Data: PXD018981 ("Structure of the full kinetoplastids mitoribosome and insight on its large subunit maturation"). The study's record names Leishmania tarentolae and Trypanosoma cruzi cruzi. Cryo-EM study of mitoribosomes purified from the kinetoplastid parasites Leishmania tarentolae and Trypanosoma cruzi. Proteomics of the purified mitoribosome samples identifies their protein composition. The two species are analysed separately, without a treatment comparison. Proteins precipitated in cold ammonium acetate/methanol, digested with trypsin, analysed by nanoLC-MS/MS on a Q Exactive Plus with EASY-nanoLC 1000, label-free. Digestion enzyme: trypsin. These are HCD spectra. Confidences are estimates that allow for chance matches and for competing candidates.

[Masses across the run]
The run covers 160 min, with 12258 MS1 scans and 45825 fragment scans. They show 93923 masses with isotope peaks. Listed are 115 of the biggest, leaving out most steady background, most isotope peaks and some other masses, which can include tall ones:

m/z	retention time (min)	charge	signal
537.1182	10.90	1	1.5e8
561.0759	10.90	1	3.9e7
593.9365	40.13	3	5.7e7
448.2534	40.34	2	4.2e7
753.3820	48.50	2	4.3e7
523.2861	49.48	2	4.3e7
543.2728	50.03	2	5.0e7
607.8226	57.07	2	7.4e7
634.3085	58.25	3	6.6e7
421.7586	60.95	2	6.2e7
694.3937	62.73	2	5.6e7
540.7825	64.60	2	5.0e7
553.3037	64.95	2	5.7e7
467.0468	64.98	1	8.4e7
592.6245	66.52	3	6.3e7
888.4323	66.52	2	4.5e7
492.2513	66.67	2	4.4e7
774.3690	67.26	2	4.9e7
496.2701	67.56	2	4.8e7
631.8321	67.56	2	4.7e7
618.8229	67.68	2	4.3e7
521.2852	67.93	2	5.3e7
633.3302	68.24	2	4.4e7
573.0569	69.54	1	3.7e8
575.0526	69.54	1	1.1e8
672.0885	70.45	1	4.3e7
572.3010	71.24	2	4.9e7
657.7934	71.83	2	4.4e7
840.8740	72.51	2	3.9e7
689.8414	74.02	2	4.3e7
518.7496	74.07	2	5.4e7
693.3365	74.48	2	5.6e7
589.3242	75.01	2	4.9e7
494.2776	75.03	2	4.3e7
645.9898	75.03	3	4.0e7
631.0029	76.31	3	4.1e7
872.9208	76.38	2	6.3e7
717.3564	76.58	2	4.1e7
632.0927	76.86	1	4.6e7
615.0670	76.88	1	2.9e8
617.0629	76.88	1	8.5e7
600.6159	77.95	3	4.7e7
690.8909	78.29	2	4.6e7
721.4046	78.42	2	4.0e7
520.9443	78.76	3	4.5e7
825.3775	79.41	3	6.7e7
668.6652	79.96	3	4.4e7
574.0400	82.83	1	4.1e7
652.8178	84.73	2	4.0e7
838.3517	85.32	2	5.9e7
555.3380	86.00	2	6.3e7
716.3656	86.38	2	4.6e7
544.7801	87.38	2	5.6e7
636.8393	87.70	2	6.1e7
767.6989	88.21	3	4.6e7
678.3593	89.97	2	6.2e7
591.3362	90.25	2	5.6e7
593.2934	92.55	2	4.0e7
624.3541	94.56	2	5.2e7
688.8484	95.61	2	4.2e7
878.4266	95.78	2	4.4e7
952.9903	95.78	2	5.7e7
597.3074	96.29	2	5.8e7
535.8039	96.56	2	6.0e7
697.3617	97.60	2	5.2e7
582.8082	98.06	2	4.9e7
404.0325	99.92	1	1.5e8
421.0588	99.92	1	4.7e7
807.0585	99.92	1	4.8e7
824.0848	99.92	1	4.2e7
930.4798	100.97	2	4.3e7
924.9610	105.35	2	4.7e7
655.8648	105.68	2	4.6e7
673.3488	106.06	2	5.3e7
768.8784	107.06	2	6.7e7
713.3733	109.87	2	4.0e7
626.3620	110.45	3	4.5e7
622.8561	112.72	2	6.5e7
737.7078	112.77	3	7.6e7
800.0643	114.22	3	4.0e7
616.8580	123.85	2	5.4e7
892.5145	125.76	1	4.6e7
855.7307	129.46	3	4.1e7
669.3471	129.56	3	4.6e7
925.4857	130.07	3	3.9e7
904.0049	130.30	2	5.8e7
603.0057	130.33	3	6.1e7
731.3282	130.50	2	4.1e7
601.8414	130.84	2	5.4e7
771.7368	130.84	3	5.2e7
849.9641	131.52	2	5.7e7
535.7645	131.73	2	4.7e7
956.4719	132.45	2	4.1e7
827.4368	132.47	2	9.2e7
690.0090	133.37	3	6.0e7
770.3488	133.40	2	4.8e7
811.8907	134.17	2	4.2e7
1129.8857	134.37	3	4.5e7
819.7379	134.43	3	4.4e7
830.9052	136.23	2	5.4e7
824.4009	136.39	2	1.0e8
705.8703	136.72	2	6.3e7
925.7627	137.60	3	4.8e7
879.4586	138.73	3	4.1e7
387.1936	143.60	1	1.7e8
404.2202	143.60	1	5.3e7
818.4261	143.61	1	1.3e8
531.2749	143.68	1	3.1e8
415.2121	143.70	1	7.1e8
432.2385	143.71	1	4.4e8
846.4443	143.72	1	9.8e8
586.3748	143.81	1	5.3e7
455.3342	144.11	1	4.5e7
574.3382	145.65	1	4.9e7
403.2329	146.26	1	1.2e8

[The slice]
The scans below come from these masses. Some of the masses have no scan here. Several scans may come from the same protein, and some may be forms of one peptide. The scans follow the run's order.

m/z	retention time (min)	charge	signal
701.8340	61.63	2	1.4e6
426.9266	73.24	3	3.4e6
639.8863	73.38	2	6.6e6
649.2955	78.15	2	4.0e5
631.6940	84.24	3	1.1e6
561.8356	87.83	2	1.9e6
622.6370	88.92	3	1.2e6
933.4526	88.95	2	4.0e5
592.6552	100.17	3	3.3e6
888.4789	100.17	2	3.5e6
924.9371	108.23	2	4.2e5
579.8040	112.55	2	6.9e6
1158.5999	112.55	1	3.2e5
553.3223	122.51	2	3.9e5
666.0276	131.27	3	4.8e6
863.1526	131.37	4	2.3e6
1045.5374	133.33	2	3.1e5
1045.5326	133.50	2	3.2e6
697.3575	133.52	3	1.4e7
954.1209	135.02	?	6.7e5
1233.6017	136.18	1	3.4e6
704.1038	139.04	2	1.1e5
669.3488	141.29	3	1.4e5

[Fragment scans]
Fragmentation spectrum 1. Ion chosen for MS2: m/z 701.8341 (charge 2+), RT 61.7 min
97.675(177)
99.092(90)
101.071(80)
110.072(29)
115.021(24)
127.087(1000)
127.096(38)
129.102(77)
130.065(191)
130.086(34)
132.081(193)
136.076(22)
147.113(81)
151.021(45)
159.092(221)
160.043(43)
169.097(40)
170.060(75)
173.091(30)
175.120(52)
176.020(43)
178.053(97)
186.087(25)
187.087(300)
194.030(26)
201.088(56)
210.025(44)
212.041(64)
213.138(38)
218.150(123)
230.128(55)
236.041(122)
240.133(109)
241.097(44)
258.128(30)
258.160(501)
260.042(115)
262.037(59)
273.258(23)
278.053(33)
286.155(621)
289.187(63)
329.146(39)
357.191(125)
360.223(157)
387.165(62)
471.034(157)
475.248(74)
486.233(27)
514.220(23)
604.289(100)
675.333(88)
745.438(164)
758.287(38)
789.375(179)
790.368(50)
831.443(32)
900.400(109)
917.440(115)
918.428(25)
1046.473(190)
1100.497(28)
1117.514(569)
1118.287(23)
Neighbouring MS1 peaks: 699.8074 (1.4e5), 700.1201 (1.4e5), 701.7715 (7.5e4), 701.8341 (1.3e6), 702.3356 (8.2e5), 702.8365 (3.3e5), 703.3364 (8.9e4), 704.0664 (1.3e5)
Putative IDs:
  VWAEQNAEDAAAK - 0.99
Protein: carbonic anhydrase (LtaPh_0605600, A0A640K967)
Assignments:
286.16: b2
1117.51: y11
258.16: a2
159.09: W immonium
1046.47: y10
789.38: y8
360.22: y4
357.19: b3
218.15: y2
917.44: y9
900.40: y9-NH3
604.29: y6
675.33: y7
147.11: y1
101.07: Q immonium
129.10: y1-H2O
475.25: y5
289.19: y3
387.17: internal WAE
201.09: internal AE
329.15: internal AEQ
130.09: y1-NH3
173.09: internal AE-CO
1100.50: y11-NH3
486.23: b4
186.09: internal NA

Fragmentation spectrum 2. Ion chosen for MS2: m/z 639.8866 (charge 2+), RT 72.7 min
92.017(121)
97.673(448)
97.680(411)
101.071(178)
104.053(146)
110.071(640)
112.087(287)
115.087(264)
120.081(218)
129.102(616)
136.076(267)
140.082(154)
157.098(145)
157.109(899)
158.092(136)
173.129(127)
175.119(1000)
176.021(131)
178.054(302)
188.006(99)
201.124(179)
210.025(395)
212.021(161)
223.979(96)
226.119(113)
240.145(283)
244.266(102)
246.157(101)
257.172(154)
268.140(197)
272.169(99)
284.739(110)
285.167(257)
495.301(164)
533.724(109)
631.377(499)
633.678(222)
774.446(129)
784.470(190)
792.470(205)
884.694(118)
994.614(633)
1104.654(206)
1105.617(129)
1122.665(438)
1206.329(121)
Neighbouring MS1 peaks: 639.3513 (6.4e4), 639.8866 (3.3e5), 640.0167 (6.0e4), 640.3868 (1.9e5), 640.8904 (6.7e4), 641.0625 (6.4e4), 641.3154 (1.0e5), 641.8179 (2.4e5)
Putative IDs:
  RQPLPLSLQAR - 0.99
Protein: Pseudouridylate synthase RPUSD4, mitochondrial (LtaPh_0102800, A0A640K7I0)
Assignments:
175.12: y1
157.11: y1-H2O
994.61: y9
631.38: p-NH3(2+)
1122.67: y10
112.09: R-NH3 immonium
285.17: b2
1104.65: b10
792.47: b7
268.14: b2-NH3
784.47: y7
101.07: Q immonium
495.30: b4
257.17: a2
158.09: y1-NH3
246.16: y2

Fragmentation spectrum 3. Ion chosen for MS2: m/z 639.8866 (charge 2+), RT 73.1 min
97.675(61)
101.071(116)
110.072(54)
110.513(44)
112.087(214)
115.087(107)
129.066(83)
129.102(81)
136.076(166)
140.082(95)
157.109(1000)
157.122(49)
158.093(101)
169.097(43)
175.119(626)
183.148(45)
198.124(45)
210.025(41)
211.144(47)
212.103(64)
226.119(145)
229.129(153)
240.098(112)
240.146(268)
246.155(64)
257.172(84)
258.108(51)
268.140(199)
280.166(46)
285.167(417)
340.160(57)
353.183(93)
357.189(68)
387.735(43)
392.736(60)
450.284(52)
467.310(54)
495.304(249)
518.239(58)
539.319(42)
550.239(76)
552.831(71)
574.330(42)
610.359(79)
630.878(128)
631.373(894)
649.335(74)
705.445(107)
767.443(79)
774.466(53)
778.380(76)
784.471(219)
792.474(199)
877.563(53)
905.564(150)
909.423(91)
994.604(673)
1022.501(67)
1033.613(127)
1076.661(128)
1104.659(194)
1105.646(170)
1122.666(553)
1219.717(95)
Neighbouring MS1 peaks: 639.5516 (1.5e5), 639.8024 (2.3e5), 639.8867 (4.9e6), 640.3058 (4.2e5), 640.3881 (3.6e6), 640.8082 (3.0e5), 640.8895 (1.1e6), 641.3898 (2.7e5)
Same precursor as scan 2 and at about the same time. The peaks in common include that scan's b4, b7, b10, y1, y2, y7, y9 and y10.
Putative IDs:
  RQPLPLSLQAR - 0.99
Protein: Pseudouridylate synthase RPUSD4, mitochondrial (LtaPh_0102800, A0A640K7I0)
Assignments:
157.11: y1-H2O
631.37: p-NH3(2+)
994.60: y9
175.12: y1
1122.67: y10
285.17: b2
495.30: b4
784.47: y7
112.09: R-NH3 immonium
792.47: b7
268.14: b2-NH3
1104.66: b10
1105.65: y10-NH3
229.13: y2-NH3
905.56: b8
226.12: internal QP
1076.66: a10
630.88: p-H2O(2+)
1033.61: b9
101.07: Q immonium
705.45: b6
158.09: y1-NH3
257.17: a2
610.36: internal PLSLQA
767.44: y7-NH3
552.83: b10(2+)
357.19: y3-NH3
246.16: y2
392.74: y7(2+)
467.31: a4
877.56: a8
774.47: b7-H2O
211.14: internal PL
183.15: internal PL-CO
198.12: internal QP-CO
387.74: b7-H2O(2+)
539.32: internal PLSLQ
574.33: y5

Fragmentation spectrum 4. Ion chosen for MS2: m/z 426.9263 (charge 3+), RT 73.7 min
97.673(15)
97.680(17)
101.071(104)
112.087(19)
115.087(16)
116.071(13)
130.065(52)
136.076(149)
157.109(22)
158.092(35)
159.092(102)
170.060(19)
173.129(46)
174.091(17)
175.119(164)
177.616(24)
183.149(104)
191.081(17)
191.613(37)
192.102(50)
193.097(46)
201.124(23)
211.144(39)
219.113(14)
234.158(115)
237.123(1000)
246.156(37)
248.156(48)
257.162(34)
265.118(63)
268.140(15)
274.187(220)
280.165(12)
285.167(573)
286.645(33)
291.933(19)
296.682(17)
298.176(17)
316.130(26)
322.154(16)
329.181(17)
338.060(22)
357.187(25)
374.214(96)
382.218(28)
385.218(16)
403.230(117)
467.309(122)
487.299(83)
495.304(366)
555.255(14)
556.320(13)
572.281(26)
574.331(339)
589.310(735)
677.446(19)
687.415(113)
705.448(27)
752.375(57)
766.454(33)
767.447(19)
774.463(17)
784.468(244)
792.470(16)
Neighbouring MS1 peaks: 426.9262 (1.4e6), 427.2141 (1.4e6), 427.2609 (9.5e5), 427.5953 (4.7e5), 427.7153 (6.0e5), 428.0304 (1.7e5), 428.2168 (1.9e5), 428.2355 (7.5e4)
The same neutral mass as scan 2, at another charge. Recurring here: scan 2's b2, b4, b7, y1, y2 and y7.
Putative IDs:
  RQPLPLSLQAR - 0.99
Protein: Pseudouridylate synthase RPUSD4, mitochondrial (LtaPh_0102800, A0A640K7I0)
Assignments:
285.17: b2
495.30: b4
574.33: y5
784.47: y7
175.12: y1
467.31: a4
687.42: y6
101.07: Q immonium
374.21: y3
487.30: y4
248.16: b4(2+)
246.16: y2
191.61: b3(2+)
158.09: y1-NH3
766.45: y7-H2O
382.22: b3
705.45: b6
357.19: y3-NH3
157.11: y1-H2O
677.45: a6
112.09: R-NH3 immonium
767.45: y7-NH3
774.46: b7-H2O
298.18: internal PLS
296.68: b5(2+)
329.18: internal SLQ
792.47: b7
268.14: b2-NH3
556.32: y5-H2O
280.17: internal PLS-H2O

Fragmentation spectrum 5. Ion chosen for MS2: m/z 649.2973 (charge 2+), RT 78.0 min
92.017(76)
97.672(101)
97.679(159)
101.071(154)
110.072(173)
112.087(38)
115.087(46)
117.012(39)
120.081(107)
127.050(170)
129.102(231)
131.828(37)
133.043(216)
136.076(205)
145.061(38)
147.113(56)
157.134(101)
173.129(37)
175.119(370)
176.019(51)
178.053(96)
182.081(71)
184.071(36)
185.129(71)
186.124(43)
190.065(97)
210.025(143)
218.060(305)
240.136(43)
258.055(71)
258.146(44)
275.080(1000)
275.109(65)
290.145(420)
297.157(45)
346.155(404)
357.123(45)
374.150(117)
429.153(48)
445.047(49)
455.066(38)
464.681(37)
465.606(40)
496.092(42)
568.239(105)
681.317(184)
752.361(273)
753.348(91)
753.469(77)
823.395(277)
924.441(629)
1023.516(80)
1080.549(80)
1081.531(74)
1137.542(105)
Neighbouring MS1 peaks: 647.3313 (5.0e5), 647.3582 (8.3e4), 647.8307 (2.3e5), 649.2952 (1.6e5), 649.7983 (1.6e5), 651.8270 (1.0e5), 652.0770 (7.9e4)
Putative IDs:
  C[Carbamidomethyl]GGVTAALYDDR - 0.99
Protein: carbonic anhydrase (LtaPh_0605600, A0A640K967)
Assignments:
275.08: b3
924.44: y8
290.15: y2
346.16: a4
175.12: y1
218.06: b2
823.40: y7
752.36: y6
133.04: a1
136.08: Y immonium
681.32: y5
374.15: b4
1137.54: y11
568.24: y4
157.13: internal AL-CO
190.07: a2
1023.52: y9
1080.55: y10
185.13: internal AL
258.15: internal GVT
240.14: internal GVT-H2O
112.09: R-NH3 immonium

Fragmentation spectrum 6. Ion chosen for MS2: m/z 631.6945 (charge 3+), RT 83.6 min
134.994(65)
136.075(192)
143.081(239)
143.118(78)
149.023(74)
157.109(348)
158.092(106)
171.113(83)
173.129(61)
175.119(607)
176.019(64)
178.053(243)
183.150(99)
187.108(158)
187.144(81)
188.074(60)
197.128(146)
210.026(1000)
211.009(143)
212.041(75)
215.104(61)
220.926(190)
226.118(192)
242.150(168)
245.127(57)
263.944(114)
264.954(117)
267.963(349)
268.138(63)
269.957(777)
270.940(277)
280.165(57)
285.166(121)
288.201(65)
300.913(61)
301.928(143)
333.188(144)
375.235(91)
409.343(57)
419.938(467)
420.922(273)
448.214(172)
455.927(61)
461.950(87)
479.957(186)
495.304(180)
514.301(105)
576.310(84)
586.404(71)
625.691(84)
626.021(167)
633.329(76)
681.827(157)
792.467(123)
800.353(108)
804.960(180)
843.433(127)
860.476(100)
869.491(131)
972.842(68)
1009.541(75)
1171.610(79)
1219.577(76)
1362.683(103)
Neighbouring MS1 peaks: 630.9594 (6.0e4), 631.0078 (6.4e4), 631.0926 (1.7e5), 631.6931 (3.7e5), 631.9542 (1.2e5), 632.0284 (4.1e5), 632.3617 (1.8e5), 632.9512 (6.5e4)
Compared with scan 2, the neutral mass is about 614.30 Da heavier. Shared peaks include that scan's b2, b4, b7 and y1.
Putative IDs:
  RQPLPLSLQAREELSR - 0.90
Protein: Pseudouridylate synthase RPUSD4, mitochondrial (LtaPh_0102800, A0A640K7I0)
Assignments:
175.12: y1
157.11: y1-H2O
495.30: b4
804.96: y14(2+)
626.02: p-NH3(3+)
843.43: y7-NH3
792.47: b7
285.17: b2
158.09: y1-NH3
860.48: y15-NH3(2+)
375.24: y3
625.69: p-H2O(3+)
1171.61: y10-NH3
633.33: y5
268.14: b2-NH3
245.13: y2-NH3

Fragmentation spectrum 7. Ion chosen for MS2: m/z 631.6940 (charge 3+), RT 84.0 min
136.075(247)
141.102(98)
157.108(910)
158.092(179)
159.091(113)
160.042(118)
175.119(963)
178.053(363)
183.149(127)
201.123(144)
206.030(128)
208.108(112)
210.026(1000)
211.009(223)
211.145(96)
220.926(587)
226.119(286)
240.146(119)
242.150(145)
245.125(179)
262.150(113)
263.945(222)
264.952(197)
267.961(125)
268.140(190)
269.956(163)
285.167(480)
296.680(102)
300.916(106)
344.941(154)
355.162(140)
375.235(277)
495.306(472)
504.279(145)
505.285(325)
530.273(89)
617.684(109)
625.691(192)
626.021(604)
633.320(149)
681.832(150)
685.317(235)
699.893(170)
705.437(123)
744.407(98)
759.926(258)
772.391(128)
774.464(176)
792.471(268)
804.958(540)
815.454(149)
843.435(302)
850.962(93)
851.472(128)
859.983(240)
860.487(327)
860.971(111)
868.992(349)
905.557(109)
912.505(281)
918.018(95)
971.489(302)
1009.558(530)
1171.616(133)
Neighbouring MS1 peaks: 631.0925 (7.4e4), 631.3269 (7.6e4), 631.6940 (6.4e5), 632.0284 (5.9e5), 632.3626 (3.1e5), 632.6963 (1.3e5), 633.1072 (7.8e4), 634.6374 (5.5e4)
Same precursor as scan 6 and at about the same time. Recurring here: scan 6's b2, b4, b7, y1, y3, y5 and y14(2+).
Putative IDs:
  RQPLPLSLQAREELSR - 0.99
Protein: Pseudouridylate synthase RPUSD4, mitochondrial (LtaPh_0102800, A0A640K7I0)
Assignments:
175.12: y1
157.11: y1-H2O
626.02: p-NH3(3+)
804.96: y14(2+)
285.17: b2
495.31: b4
868.99: y15(2+)
860.49: y15-NH3(2+)
971.49: y8-NH3
843.44: y7-NH3
226.12: internal QP
375.24: y3
792.47: b7
759.93: b13(2+)
859.98: b15(2+)
625.69: p-H2O(3+)
268.14: b2-NH3
245.13: y2-NH3
158.09: y1-NH3
774.46: b7-H2O
699.89: y12(2+)
633.32: y5
504.28: y4
242.15: internal LQ
201.12: internal LS
1171.62: y10-NH3
851.47: b15-NH3(2+)
772.39: y6-NH3
183.15: internal PL-CO
705.44: b6
262.15: y2
905.56: b8
296.68: b5(2+)
211.15: internal PL

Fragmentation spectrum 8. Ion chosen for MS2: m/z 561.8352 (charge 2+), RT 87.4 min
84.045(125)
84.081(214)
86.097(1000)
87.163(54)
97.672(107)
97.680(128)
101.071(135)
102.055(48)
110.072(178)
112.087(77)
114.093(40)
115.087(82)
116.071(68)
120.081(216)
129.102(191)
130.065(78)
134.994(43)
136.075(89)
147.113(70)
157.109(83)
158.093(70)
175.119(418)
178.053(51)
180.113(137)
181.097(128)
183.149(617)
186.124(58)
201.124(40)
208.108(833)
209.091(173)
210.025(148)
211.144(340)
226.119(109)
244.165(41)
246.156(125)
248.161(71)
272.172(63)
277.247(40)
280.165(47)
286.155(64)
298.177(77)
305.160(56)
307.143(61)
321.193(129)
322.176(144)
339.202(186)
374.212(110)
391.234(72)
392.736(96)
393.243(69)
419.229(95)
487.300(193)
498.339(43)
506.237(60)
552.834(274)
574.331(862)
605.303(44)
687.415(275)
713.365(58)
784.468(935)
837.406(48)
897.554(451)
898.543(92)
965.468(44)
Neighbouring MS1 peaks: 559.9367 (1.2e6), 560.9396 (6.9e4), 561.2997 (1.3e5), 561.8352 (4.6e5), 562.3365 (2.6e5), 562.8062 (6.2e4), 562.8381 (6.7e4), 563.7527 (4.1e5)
Against scan 4, this peptide measures about 156.10 Da lighter. Shared peaks include scan 4's y1, y2, y3, y4, y5, y6 and y7. Shifted by that mass: that scan's b3 to 226.12 (b2 here), b4 to 339.20 (b3 here).
Putative IDs:
  QPLPLSLQAR - 0.99
Protein: Pseudouridylate synthase RPUSD4, mitochondrial (LtaPh_0102800, A0A640K7I0)
Assignments:
86.10: L/I immonium
784.47: y7
574.33: y5
208.11: b2-H2O
183.15: internal PL-CO
897.55: y8
175.12: y1
211.14: internal PL
687.42: y6
552.83: p-H2O(2+)
487.30: y4
339.20: b3
209.09: b2-NH3
322.18: b3-NH3
101.07: a1
321.19: b3-H2O
246.16: y2
84.05: Q-NH3 immonium
374.21: y3
226.12: b2
392.74: y7(2+)
419.23: b4-NH3
157.11: y1-H2O
112.09: R-NH3 immonium
298.18: internal PLS
158.09: y1-NH3
280.17: internal PLS-H2O
201.12: internal LS

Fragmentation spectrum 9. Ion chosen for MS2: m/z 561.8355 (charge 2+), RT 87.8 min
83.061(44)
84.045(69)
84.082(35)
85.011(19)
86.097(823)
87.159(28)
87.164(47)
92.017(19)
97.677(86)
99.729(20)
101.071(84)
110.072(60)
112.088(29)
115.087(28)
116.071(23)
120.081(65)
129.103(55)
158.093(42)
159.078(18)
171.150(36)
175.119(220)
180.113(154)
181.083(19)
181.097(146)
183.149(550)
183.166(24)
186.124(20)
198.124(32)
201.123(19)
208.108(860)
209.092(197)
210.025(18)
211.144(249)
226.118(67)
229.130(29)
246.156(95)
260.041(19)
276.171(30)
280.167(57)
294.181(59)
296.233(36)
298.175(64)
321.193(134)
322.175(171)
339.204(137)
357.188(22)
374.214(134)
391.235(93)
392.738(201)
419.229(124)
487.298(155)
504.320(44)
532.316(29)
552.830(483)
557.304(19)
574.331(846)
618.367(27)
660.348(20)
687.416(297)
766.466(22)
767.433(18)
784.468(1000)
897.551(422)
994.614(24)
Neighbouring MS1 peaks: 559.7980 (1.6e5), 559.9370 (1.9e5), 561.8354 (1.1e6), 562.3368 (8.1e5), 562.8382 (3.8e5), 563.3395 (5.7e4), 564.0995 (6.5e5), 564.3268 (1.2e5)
The same precursor as scan 8 and at about the same time. The peaks in common include scan 8's y2, y3, y4, y5, y6, y7, y7(2+) and y8.
Putative IDs:
  QPLPLSLQAR - 0.99
Protein: Pseudouridylate synthase RPUSD4, mitochondrial (LtaPh_0102800, A0A640K7I0)
Assignments:
784.47: y7
208.11: b2-H2O
574.33: y5
86.10: L/I immonium
183.15: internal PL-CO
552.83: p-H2O(2+)
897.55: y8
687.42: y6
211.14: internal PL
175.12: y1
392.74: y7(2+)
209.09: b2-NH3
322.18: b3-NH3
487.30: y4
339.20: b3
374.21: y3
321.19: b3-H2O
419.23: b4-NH3
246.16: y2
101.07: a1
84.05: Q-NH3 immonium
226.12: b2
298.18: internal PLS
280.17: internal PLS-H2O
158.09: y1-NH3
198.12: a2
112.09: R-NH3 immonium
229.13: y2-NH3
532.32: b5-NH3
618.37: b6-H2O
994.61: y9
357.19: y3-NH3
201.12: internal LS
557.30: y5-NH3

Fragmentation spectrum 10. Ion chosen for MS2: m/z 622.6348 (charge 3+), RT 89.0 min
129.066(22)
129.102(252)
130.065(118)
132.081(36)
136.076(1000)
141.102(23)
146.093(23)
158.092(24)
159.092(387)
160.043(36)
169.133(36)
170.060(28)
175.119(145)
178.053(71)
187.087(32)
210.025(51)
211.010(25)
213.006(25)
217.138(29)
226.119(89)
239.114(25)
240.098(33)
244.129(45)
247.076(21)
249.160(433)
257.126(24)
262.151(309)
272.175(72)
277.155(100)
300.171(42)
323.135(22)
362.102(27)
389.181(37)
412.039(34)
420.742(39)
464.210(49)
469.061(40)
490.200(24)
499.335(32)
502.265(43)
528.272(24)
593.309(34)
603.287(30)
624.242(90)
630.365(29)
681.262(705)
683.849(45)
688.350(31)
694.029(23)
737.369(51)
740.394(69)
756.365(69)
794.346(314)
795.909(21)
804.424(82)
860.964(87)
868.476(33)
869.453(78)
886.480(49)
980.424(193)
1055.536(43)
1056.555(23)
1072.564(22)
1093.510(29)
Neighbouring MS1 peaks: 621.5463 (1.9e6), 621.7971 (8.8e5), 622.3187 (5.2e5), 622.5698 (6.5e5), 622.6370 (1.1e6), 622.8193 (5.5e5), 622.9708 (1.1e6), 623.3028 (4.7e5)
Putative IDs:
  QQKPQYLWIGC[Carbamidomethyl]SDSR - 0.99
Protein: carbonic anhydrase (LtaPh_0605600, A0A640K967)
Assignments:
136.08: Y immonium
681.26: y6
249.16: internal YL-CO
159.09: W immonium
794.35: y7
262.15: y2
980.42: y8
175.12: y1
277.16: internal YL
624.24: y5
226.12: internal PQ
869.45: b7-NH3
272.18: internal LW-CO
756.37: b6-NH3
886.48: b7
464.21: y4
1055.54: b8-NH3
502.27: internal PQYL
300.17: internal LW
389.18: internal PQY
593.31: b5-NH3
868.48: b7-H2O
240.10: b2-NH3
688.35: internal PQYLW
1093.51: y9
239.11: b2-H2O
528.27: b8-NH3(2+)
257.13: b2
158.09: y1-NH3
1072.56: b8

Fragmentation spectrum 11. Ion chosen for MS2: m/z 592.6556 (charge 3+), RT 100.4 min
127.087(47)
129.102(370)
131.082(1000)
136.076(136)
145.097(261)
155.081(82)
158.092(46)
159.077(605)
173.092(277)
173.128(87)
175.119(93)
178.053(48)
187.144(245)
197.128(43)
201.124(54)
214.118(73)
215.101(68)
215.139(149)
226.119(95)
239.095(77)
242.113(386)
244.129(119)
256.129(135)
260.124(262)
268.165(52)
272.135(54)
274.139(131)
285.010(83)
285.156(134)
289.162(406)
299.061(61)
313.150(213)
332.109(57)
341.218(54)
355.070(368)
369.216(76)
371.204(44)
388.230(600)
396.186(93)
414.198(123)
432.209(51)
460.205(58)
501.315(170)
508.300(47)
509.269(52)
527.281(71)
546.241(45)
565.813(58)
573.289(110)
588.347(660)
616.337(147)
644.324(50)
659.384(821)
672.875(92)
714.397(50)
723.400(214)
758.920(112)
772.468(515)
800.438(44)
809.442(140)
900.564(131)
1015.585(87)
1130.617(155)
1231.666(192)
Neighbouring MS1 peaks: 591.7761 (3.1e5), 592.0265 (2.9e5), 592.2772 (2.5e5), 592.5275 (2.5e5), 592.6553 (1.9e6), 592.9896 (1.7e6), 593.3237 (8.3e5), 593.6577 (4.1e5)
Putative IDs:
  SATATLTDDKLASIVGGR - 0.99
Protein: carbonic anhydrase (LtaPh_0605600, A0A640K967)
Assignments:
131.08: a2
659.38: y7
588.35: y6
159.08: b2
388.23: y4
772.47: y8
289.16: y3
242.11: b3-H2O
173.09: internal AT
260.12: b3
145.10: internal AT-CO
187.14: internal TL-CO
723.40: y14(2+)
313.15: b4-H2O
1231.67: y12
501.32: y5
1130.62: y11
215.14: internal TL
616.34: y12(2+)
809.44: y16(2+)
256.13: internal TAT-H2O
900.56: y9
274.14: internal TAT
414.20: b5-H2O
244.13: internal DK
758.92: y15(2+)
175.12: y1
672.88: y13(2+)
173.13: internal SI-CO
1015.59: y10
155.08: internal AT-H2O
214.12: internal VGG
527.28: b6-H2O
460.21: internal TDDK
565.81: y11(2+)
332.11: internal TDD
272.14: y3-NH3
201.12: internal SI
432.21: b5
714.40: y14-H2O(2+)
508.30: y10(2+)
158.09: y1-NH3
800.44: y16-H2O(2+)
371.20: y4-NH3
197.13: internal TL-H2O

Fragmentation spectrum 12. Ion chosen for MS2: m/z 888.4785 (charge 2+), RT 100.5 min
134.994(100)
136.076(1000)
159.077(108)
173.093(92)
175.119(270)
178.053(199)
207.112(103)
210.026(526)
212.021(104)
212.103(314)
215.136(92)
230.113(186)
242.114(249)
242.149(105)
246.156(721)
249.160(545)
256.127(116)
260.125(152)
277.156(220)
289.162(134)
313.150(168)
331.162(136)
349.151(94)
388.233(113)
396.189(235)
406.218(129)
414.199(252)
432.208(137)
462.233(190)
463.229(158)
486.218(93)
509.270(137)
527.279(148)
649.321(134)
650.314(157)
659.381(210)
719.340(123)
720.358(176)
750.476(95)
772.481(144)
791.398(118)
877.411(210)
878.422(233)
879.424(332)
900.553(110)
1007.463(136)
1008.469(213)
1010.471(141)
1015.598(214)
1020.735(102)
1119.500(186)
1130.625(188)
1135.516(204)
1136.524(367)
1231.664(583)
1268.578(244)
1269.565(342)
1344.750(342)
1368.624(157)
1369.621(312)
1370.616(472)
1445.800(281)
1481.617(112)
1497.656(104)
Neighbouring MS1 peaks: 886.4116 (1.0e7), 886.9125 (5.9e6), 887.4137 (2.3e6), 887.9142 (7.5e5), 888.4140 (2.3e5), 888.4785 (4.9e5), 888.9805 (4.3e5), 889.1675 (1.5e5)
The same neutral mass as scan 11, in a different charge state and at about the same time. The peaks in common include that scan's y3, y4, y7, y8, y9, y10, y11 and y12.
Putative IDs:
  SATATLTDDKLASIVGGR - 0.99
Protein: carbonic anhydrase (LtaPh_0605600, A0A640K967)
Assignments:
1231.66: y12
1344.75: y13
1445.80: y14
175.12: y1
414.20: b5-H2O
242.11: b3-H2O
1015.60: y10
659.38: y7
1130.63: y11
313.15: b4-H2O
260.13: b3
527.28: b6-H2O
772.48: y8
432.21: b5
331.16: b4
289.16: y3
388.23: y4
900.55: y9
159.08: b2

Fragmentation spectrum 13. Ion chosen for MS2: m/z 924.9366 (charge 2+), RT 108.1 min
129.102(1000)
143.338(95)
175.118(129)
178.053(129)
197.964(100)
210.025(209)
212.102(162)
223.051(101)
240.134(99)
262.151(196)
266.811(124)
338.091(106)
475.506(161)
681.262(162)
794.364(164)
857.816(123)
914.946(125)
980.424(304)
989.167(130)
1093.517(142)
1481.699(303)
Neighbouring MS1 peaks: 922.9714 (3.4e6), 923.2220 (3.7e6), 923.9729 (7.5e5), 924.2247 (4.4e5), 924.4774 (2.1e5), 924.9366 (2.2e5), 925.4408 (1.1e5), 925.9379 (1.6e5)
Relative to scan 10, the neutral mass is about 17.02 Da lighter. Recurring here: that scan's y1, y2, y6, y8 and y9.
Putative IDs:
  [Gln->pyro-Glu]-QQKPQYLWIGC[Carbamidomethyl]SDSR - 0.90
Protein: carbonic anhydrase (LtaPh_0605600, A0A640K967)
Assignments:
980.42: y8
1481.70: y12
262.15: y2
794.36: b13(2+)
212.10: a2
681.26: y6
1093.52: y9
175.12: y1

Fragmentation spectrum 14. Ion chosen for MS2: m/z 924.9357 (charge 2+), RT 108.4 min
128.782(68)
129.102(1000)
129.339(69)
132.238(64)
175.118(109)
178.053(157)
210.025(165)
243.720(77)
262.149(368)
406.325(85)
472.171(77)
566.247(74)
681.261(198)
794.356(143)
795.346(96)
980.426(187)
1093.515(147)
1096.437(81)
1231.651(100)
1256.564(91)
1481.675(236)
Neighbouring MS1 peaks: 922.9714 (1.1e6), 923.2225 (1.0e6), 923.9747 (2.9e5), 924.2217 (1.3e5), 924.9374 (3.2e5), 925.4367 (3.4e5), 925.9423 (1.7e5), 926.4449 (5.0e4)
Same precursor as scan 13 and at about the same time. The peaks in common include scan 13's y1, y2, y6, y8, y9 and y12.
Putative IDs:
  [Gln->pyro-Glu]-QQKPQYLWIGC[Carbamidomethyl]SDSR - 0.99
Protein: carbonic anhydrase (LtaPh_0605600, A0A640K967)
Assignments:
262.15: y2
1481.68: y12
681.26: y6
980.43: y8
1093.52: y9
794.36: y7
175.12: y1
1256.56: y10

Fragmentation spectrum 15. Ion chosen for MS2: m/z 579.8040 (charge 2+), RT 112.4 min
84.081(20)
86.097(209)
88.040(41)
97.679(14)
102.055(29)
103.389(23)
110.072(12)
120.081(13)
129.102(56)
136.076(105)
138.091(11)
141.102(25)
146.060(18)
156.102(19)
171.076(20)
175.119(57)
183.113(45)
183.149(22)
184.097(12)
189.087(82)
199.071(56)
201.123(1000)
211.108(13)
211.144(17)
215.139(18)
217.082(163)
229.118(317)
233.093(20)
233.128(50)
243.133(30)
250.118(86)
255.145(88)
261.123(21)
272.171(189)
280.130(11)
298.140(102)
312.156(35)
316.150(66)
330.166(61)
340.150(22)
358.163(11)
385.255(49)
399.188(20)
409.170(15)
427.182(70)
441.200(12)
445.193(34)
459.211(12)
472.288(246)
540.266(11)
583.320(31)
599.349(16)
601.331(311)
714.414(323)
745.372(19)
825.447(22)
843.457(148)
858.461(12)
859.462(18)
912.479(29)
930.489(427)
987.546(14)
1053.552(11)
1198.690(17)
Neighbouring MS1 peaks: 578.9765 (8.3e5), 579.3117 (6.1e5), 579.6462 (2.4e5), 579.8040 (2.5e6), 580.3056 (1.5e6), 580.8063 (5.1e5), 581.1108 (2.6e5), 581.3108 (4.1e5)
Putative IDs:
  DLSELESLPR - 0.99
Protein: Pseudouridylate synthase RPUSD4, mitochondrial (LtaPh_0102800, A0A640K7I0)
Assignments:
201.12: a2
930.49: y8
714.41: y6
229.12: b2
601.33: y5
472.29: y4
86.10: L/I immonium
272.17: y2
217.08: internal SE
843.46: y7
298.14: b3-H2O
255.15: y2-NH3
189.09: internal SE-CO
427.18: b4-H2O
316.15: b3
330.17: internal LSE
175.12: y1
199.07: internal SE-H2O
385.26: y3
88.04: a1
312.16: internal LSE-H2O
445.19: b4
583.32: y5-H2O
243.13: internal EL
102.06: E immonium
912.48: y8-H2O
825.45: y7-H2O
183.15: internal LP-CO
215.14: internal EL-CO
211.14: internal LP
211.11: b2-H2O
459.21: internal SELE
540.27: b5-H2O

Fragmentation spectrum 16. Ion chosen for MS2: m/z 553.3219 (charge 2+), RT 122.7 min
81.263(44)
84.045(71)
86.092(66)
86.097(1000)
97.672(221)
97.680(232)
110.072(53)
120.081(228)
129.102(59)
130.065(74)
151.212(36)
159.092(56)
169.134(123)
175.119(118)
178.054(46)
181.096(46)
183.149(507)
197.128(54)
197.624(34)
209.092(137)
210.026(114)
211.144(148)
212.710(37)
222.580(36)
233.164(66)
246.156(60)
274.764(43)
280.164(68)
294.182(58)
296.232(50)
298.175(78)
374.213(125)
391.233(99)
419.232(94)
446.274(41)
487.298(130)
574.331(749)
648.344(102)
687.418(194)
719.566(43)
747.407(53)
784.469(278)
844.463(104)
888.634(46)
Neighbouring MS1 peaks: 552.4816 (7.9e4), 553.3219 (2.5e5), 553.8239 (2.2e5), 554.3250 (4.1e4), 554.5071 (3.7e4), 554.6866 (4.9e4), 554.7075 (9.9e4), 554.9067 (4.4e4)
Against scan 8, this peptide measures about 17.03 Da lighter. The peaks in common include that scan's y1, y2, y3, y4, y5, y6 and y7. Shifted by that mass: that scan's b2 to 209.09.
Putative IDs:
  [Gln->pyro-Glu]-QPLPLSLQAR - 0.99
Protein: Pseudouridylate synthase RPUSD4, mitochondrial (LtaPh_0102800, A0A640K7I0)
Assignments:
86.10: L/I immonium
574.33: y5
183.15: internal PL-CO
784.47: y7
687.42: y6
211.14: internal PL
209.09: b2
487.30: y4
374.21: y3
175.12: y1
391.23: a4
419.23: b4
298.18: internal PLS
84.05: a1
280.16: internal PLS-H2O
246.16: y2
294.18: a3
181.10: a2

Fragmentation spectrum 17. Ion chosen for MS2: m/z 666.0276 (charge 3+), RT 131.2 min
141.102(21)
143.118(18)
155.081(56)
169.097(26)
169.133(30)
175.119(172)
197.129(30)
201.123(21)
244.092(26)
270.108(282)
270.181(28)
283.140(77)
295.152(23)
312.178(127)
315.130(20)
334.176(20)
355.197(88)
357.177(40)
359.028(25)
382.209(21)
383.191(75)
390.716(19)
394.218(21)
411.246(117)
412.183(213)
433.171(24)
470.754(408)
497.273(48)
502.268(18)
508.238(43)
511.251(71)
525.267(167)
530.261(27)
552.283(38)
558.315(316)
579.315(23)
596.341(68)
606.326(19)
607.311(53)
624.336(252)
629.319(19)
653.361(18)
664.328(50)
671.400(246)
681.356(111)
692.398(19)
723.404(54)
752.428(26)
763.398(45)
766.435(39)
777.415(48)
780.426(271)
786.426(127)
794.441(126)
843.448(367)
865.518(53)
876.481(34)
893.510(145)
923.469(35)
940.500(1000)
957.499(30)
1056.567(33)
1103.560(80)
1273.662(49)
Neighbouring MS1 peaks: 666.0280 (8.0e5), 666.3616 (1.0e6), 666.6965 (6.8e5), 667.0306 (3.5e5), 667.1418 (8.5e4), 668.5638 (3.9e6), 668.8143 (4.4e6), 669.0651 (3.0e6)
Putative IDs:
  VPANEIVGLYPGDIFVHR - 0.95
Protein: carbonic anhydrase (LtaPh_0605600, A0A640K967)
Assignments:
940.50: y8
470.75: y8(2+)
843.45: y7
558.32: y4
270.11: internal PGD
780.43: b8
624.34: b6
671.40: y5
412.18: internal PANE
175.12: y1
525.27: internal PANEI
893.51: b9
312.18: y2
786.43: y6
411.25: y3
1103.56: y9
283.14: internal PAN
383.19: internal PGDI
511.25: b5
596.34: a6
155.08: internal PG
723.40: b7
865.52: a9
607.31: b6-NH3
1273.66: y11
763.40: b8-NH3
357.18: internal NEI
552.28: y9(2+)
923.47: y8-NH3
876.48: b9-NH3
1056.57: b10
197.13: b2
169.13: a2
270.18: internal IVG
530.26: internal PGDIF
752.43: a8
169.10: internal PA
244.09: internal NE
433.17: internal YPGD
295.15: y2-NH3
382.21: b4
394.22: y3-NH3
141.10: internal PA-CO
315.13: internal ANE
334.18: internal GLY
606.33: b6-H2O

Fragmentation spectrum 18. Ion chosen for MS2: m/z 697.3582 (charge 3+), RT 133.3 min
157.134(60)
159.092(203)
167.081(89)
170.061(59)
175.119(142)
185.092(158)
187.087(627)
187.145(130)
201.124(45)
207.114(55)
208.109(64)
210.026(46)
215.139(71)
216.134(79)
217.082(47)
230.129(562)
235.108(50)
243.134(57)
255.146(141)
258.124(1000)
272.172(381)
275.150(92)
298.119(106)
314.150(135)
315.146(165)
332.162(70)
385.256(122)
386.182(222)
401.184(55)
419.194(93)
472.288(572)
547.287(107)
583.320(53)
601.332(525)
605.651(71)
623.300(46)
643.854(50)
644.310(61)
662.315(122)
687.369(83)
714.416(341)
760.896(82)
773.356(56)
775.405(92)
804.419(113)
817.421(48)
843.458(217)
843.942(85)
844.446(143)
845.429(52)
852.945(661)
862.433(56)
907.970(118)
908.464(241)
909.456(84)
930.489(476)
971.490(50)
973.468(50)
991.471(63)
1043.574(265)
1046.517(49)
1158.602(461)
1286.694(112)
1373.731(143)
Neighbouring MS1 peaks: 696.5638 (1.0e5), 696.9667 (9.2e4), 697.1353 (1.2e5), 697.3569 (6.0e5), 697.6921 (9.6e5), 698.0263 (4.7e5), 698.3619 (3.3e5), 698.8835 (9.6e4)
Compared with scan 15, this peptide measures about 931.46 Da heavier. The peaks in common include that scan's y1, y2, y3, y4, y5, y6, y7 and y8.
Putative IDs:
  AWQPSFSKDLSELESLPR - 0.99
Protein: Pseudouridylate synthase RPUSD4, mitochondrial (LtaPh_0102800, A0A640K7I0)
Assignments:
258.12: b2
852.95: y15(2+)
472.29: y4
230.13: a2
601.33: y5
930.49: y8
1158.60: y10
272.17: y2
714.42: y6
1043.57: y9
908.46: y16-NH3(2+)
386.18: b3
843.46: y7
159.09: W immonium
315.15: internal WQ
185.09: internal PS
844.45: y15-H2O(2+) 13C
1373.73: y12
175.12: y1
255.15: y2-NH3
314.15: internal PSF-H2O
385.26: y3
662.32: internal PSFSKD
907.97: y16-H2O(2+)
804.42: y14(2+)
1286.69: y11
547.29: internal PSFSK
419.19: internal PSFS
167.08: internal PS-H2O
843.94: y15-H2O(2+)
687.37: y12(2+)
760.90: y13(2+)
216.13: internal SK
215.14: internal EL-CO
332.16: internal PSF
243.13: internal EL
207.11: internal SF-CO
583.32: y5-H2O
235.11: internal SF
643.85: y11(2+)
217.08: internal SE
201.12: internal LS

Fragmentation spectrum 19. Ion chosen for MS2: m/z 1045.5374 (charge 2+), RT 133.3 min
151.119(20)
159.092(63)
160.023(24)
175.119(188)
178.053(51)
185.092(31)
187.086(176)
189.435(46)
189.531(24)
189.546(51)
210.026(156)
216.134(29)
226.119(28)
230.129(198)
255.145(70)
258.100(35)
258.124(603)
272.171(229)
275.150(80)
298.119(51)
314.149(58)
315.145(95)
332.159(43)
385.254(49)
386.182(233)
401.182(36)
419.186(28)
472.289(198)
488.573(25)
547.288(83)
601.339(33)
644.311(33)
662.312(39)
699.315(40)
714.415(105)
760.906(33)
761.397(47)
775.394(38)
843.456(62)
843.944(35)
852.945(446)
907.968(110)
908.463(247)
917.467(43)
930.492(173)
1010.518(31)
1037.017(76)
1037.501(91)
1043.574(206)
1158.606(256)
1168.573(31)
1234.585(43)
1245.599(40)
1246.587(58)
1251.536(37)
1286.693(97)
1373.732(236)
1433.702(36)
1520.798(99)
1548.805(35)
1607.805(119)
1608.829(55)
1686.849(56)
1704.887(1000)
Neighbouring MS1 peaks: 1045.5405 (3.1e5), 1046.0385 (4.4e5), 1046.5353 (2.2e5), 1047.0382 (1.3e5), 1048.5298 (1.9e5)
The same neutral mass as scan 18, in a different charge state and at about the same time. Shared peaks include that scan's y7, y8, y9, y10, y11, y12, y13(2+) and y15(2+).
Putative IDs:
  AWQPSFSKDLSELESLPR - 0.90
Protein: Pseudouridylate synthase RPUSD4, mitochondrial (LtaPh_0102800, A0A640K7I0)
Assignments:
1704.89: y15
258.12: b2
852.95: y15(2+)
1158.61: y10
908.46: y16-NH3(2+)
1373.73: y12
386.18: b3
272.17: y2
1043.57: y9
230.13: a2
472.29: y4
175.12: y1
930.49: y8
907.97: y16-H2O(2+)
714.42: y6
1520.80: y13
1286.69: y11
315.15: internal WQ
547.29: internal PSFSK
1037.02: p-NH3(2+)
255.15: y2-NH3
159.09: W immonium
843.46: y7
314.15: internal PSF-H2O
1686.85: y15-H2O
385.25: y3
332.16: internal PSF
699.32: b6-H2O
662.31: internal PSFSKD
843.94: y15-H2O(2+)
760.91: y13(2+)
601.34: y5
185.09: internal PS
216.13: internal SK
226.12: internal QP

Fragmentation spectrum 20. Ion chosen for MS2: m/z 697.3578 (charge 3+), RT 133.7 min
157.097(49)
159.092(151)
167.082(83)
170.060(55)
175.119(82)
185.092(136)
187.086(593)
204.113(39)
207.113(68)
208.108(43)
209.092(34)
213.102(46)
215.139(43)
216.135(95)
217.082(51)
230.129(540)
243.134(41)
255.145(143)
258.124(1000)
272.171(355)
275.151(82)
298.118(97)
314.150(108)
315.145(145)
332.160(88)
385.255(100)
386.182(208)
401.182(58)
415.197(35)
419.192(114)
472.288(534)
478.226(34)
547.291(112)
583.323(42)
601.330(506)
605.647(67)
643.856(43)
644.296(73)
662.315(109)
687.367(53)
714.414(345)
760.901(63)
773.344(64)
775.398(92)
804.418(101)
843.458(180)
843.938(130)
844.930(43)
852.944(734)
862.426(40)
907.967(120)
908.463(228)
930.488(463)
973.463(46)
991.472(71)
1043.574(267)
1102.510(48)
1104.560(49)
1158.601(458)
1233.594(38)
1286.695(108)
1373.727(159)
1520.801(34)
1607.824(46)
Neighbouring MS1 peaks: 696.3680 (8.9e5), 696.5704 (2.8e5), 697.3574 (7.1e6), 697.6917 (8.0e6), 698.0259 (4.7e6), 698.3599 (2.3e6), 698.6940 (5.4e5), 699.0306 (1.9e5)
Same precursor as scan 18 and at about the same time. Shared peaks include scan 18's y10, y11, y11(2+), y12, y12(2+), y13(2+), y14(2+) and y15(2+).
Putative IDs:
  AWQPSFSKDLSELESLPR - 0.99
Protein: Pseudouridylate synthase RPUSD4, mitochondrial (LtaPh_0102800, A0A640K7I0)
Assignments:
258.12: b2
852.94: y15(2+)
230.13: a2
472.29: y4
601.33: y5
930.49: y8
1158.60: y10
272.17: y2
714.41: y6
1043.57: y9
908.46: y16-NH3(2+)
386.18: b3
843.46: y7
1373.73: y12
159.09: W immonium
315.15: internal WQ
255.15: y2-NH3
185.09: internal PS
843.94: y15-H2O(2+)
907.97: y16-H2O(2+)
419.19: internal PSFS
547.29: internal PSFSK
662.32: internal PSFSKD
314.15: internal PSF-H2O
1286.70: y11
804.42: y14(2+)
385.26: y3
216.14: internal SK
332.16: internal PSF
167.08: internal PS-H2O
175.12: y1
760.90: y13(2+)
687.37: y12(2+)
217.08: internal SE
157.10: internal PS-CO
1607.82: y14
215.14: internal EL-CO
643.86: y11(2+)
583.32: y5-H2O
243.13: internal EL
478.23: internal FSKD
1520.80: y13

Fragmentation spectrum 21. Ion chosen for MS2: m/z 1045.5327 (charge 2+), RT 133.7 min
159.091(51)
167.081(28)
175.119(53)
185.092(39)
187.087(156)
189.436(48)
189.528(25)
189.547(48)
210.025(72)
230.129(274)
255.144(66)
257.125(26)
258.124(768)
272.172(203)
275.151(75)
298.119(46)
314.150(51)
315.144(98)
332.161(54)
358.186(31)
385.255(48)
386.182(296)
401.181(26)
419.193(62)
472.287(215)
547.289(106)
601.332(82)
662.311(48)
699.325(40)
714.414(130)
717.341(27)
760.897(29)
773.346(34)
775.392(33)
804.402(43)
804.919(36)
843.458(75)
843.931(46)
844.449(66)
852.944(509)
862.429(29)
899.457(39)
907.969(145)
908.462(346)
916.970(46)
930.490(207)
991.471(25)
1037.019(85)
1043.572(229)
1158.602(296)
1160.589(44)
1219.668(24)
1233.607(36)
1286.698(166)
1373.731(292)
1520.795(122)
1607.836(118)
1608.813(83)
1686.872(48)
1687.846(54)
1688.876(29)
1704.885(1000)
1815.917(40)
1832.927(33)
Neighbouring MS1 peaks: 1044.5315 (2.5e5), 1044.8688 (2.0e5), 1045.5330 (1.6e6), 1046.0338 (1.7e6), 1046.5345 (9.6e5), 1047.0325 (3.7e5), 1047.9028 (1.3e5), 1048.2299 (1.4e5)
Same neutral mass as scan 20, at another charge and at about the same time. Recurring here: that scan's y9, y10, y11, y12, y13, y13(2+), y14 and y15(2+).
Putative IDs:
  AWQPSFSKDLSELESLPR - 0.99
Protein: Pseudouridylate synthase RPUSD4, mitochondrial (LtaPh_0102800, A0A640K7I0)
Assignments:
1704.89: y15
258.12: b2
852.94: y15(2+)
908.46: y16-NH3(2+)
386.18: b3
1158.60: y10
1373.73: y12
230.13: a2
1043.57: y9
472.29: y4
930.49: y8
272.17: y2
1286.70: y11
907.97: y16-H2O(2+)
714.41: y6
1520.80: y13
1607.84: y14
547.29: internal PSFSK
315.14: internal WQ
1037.02: p-NH3(2+)
601.33: y5
843.46: y7
255.14: y2-NH3
419.19: internal PSFS
1687.85: y15-NH3
332.16: internal PSF
175.12: y1
159.09: W immonium
314.15: internal PSF-H2O
385.26: y3
662.31: internal PSFSKD
1686.87: y15-H2O
916.97: y16(2+)
843.93: y15-H2O(2+)
699.33: b6-H2O
1815.92: y16-NH3
185.09: internal PS
1832.93: y16
358.19: a3
760.90: y13(2+)
167.08: internal PS-H2O
717.34: b6

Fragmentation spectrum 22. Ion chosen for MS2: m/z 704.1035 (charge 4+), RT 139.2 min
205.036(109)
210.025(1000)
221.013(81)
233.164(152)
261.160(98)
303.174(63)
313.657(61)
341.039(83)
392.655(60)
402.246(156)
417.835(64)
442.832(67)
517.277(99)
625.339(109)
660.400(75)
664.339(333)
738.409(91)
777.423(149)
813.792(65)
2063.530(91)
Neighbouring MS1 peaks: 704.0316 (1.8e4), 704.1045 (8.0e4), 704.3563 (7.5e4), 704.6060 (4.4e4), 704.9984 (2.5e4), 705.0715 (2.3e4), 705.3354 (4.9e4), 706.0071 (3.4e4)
Putative IDs: no peptide assigned

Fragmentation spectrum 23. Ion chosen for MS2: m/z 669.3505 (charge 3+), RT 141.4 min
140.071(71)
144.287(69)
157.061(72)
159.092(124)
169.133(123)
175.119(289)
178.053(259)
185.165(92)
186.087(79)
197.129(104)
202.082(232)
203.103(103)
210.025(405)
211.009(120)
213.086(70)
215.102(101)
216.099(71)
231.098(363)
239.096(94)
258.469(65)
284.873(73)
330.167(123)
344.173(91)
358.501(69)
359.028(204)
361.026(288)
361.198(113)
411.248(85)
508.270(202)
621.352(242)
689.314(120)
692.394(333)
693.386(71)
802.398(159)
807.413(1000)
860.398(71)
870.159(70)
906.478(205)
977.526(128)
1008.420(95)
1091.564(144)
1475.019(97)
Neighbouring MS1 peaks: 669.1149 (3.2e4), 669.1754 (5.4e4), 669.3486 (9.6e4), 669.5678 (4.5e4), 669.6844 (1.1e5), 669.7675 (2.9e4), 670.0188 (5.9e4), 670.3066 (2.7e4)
Putative IDs:
  SNTEKEILNAVDALFWR - 0.99
Protein: carbonic anhydrase (LtaPh_0605600, A0A640K967)
Assignments:
807.41: y6
231.10: internal TE
692.39: y5
175.12: y1
621.35: y4
202.08: b2
906.48: y7
508.27: y3
802.40: b7
1091.56: y9
977.53: y8
159.09: W immonium
689.31: b6
361.20: y2
203.10: internal TE-CO
215.10: internal VD
344.17: y2-NH3
186.09: internal NA
216.10: internal NT
213.09: internal TE-H2O

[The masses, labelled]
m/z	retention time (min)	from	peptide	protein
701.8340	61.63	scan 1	VWAEQNAEDAAAK	carbonic anhydrase (A0A640K967)
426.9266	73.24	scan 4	RQPLPLSLQAR	Pseudouridylate synthase RPUSD4, mitochondrial (A0A640K7I0)
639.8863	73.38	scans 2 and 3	RQPLPLSLQAR	Pseudouridylate synthase RPUSD4, mitochondrial (A0A640K7I0)
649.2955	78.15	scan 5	C[Carbamidomethyl]GGVTAALYDDR	carbonic anhydrase (A0A640K967)
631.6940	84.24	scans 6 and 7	RQPLPLSLQAREELSR	Pseudouridylate synthase RPUSD4, mitochondrial (A0A640K7I0)
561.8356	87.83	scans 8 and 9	QPLPLSLQAR	Pseudouridylate synthase RPUSD4, mitochondrial (A0A640K7I0)
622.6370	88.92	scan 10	QQKPQYLWIGC[Carbamidomethyl]SDSR	carbonic anhydrase (A0A640K967)
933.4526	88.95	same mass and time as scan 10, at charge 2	QQKPQYLWIGC[Carbamidomethyl]SDSR	carbonic anhydrase (A0A640K967)
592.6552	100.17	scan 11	SATATLTDDKLASIVGGR	carbonic anhydrase (A0A640K967)
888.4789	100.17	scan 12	SATATLTDDKLASIVGGR	carbonic anhydrase (A0A640K967)
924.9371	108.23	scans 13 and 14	[Gln->pyro-Glu]-QQKPQYLWIGC[Carbamidomethyl]SDSR	carbonic anhydrase (A0A640K967)
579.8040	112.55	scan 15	DLSELESLPR	Pseudouridylate synthase RPUSD4, mitochondrial (A0A640K7I0)
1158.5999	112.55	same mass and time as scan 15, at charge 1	DLSELESLPR	Pseudouridylate synthase RPUSD4, mitochondrial (A0A640K7I0)
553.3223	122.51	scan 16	[Gln->pyro-Glu]-QPLPLSLQAR	Pseudouridylate synthase RPUSD4, mitochondrial (A0A640K7I0)
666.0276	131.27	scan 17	VPANEIVGLYPGDIFVHR	carbonic anhydrase (A0A640K967)
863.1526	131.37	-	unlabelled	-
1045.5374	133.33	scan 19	AWQPSFSKDLSELESLPR	Pseudouridylate synthase RPUSD4, mitochondrial (A0A640K7I0)
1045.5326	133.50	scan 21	AWQPSFSKDLSELESLPR	Pseudouridylate synthase RPUSD4, mitochondrial (A0A640K7I0)
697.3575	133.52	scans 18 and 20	AWQPSFSKDLSELESLPR	Pseudouridylate synthase RPUSD4, mitochondrial (A0A640K7I0)
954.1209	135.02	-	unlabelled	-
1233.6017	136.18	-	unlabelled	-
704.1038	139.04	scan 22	unlabelled	-
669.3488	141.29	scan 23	SNTEKEILNAVDALFWR	carbonic anhydrase (A0A640K967)

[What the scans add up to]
- Scans 1, 5, 10, 11, 12, 13, 14, 17 and 23: 6 peptides of carbonic anhydrase (LtaPh_0605600, A0A640K967). These scans cover residues 119-136, 180-212, 249-260, 316-328 and 366-382 of its 386 residues.
- Scans 2, 3, 4, 6, 7, 8, 9, 15, 16, 18, 19, 20 and 21: 5 peptides of Pseudouridylate synthase RPUSD4, mitochondrial (LtaPh_0102800, A0A640K7I0). These scans cover residues 9-26 and 35-50 of its 412 residues.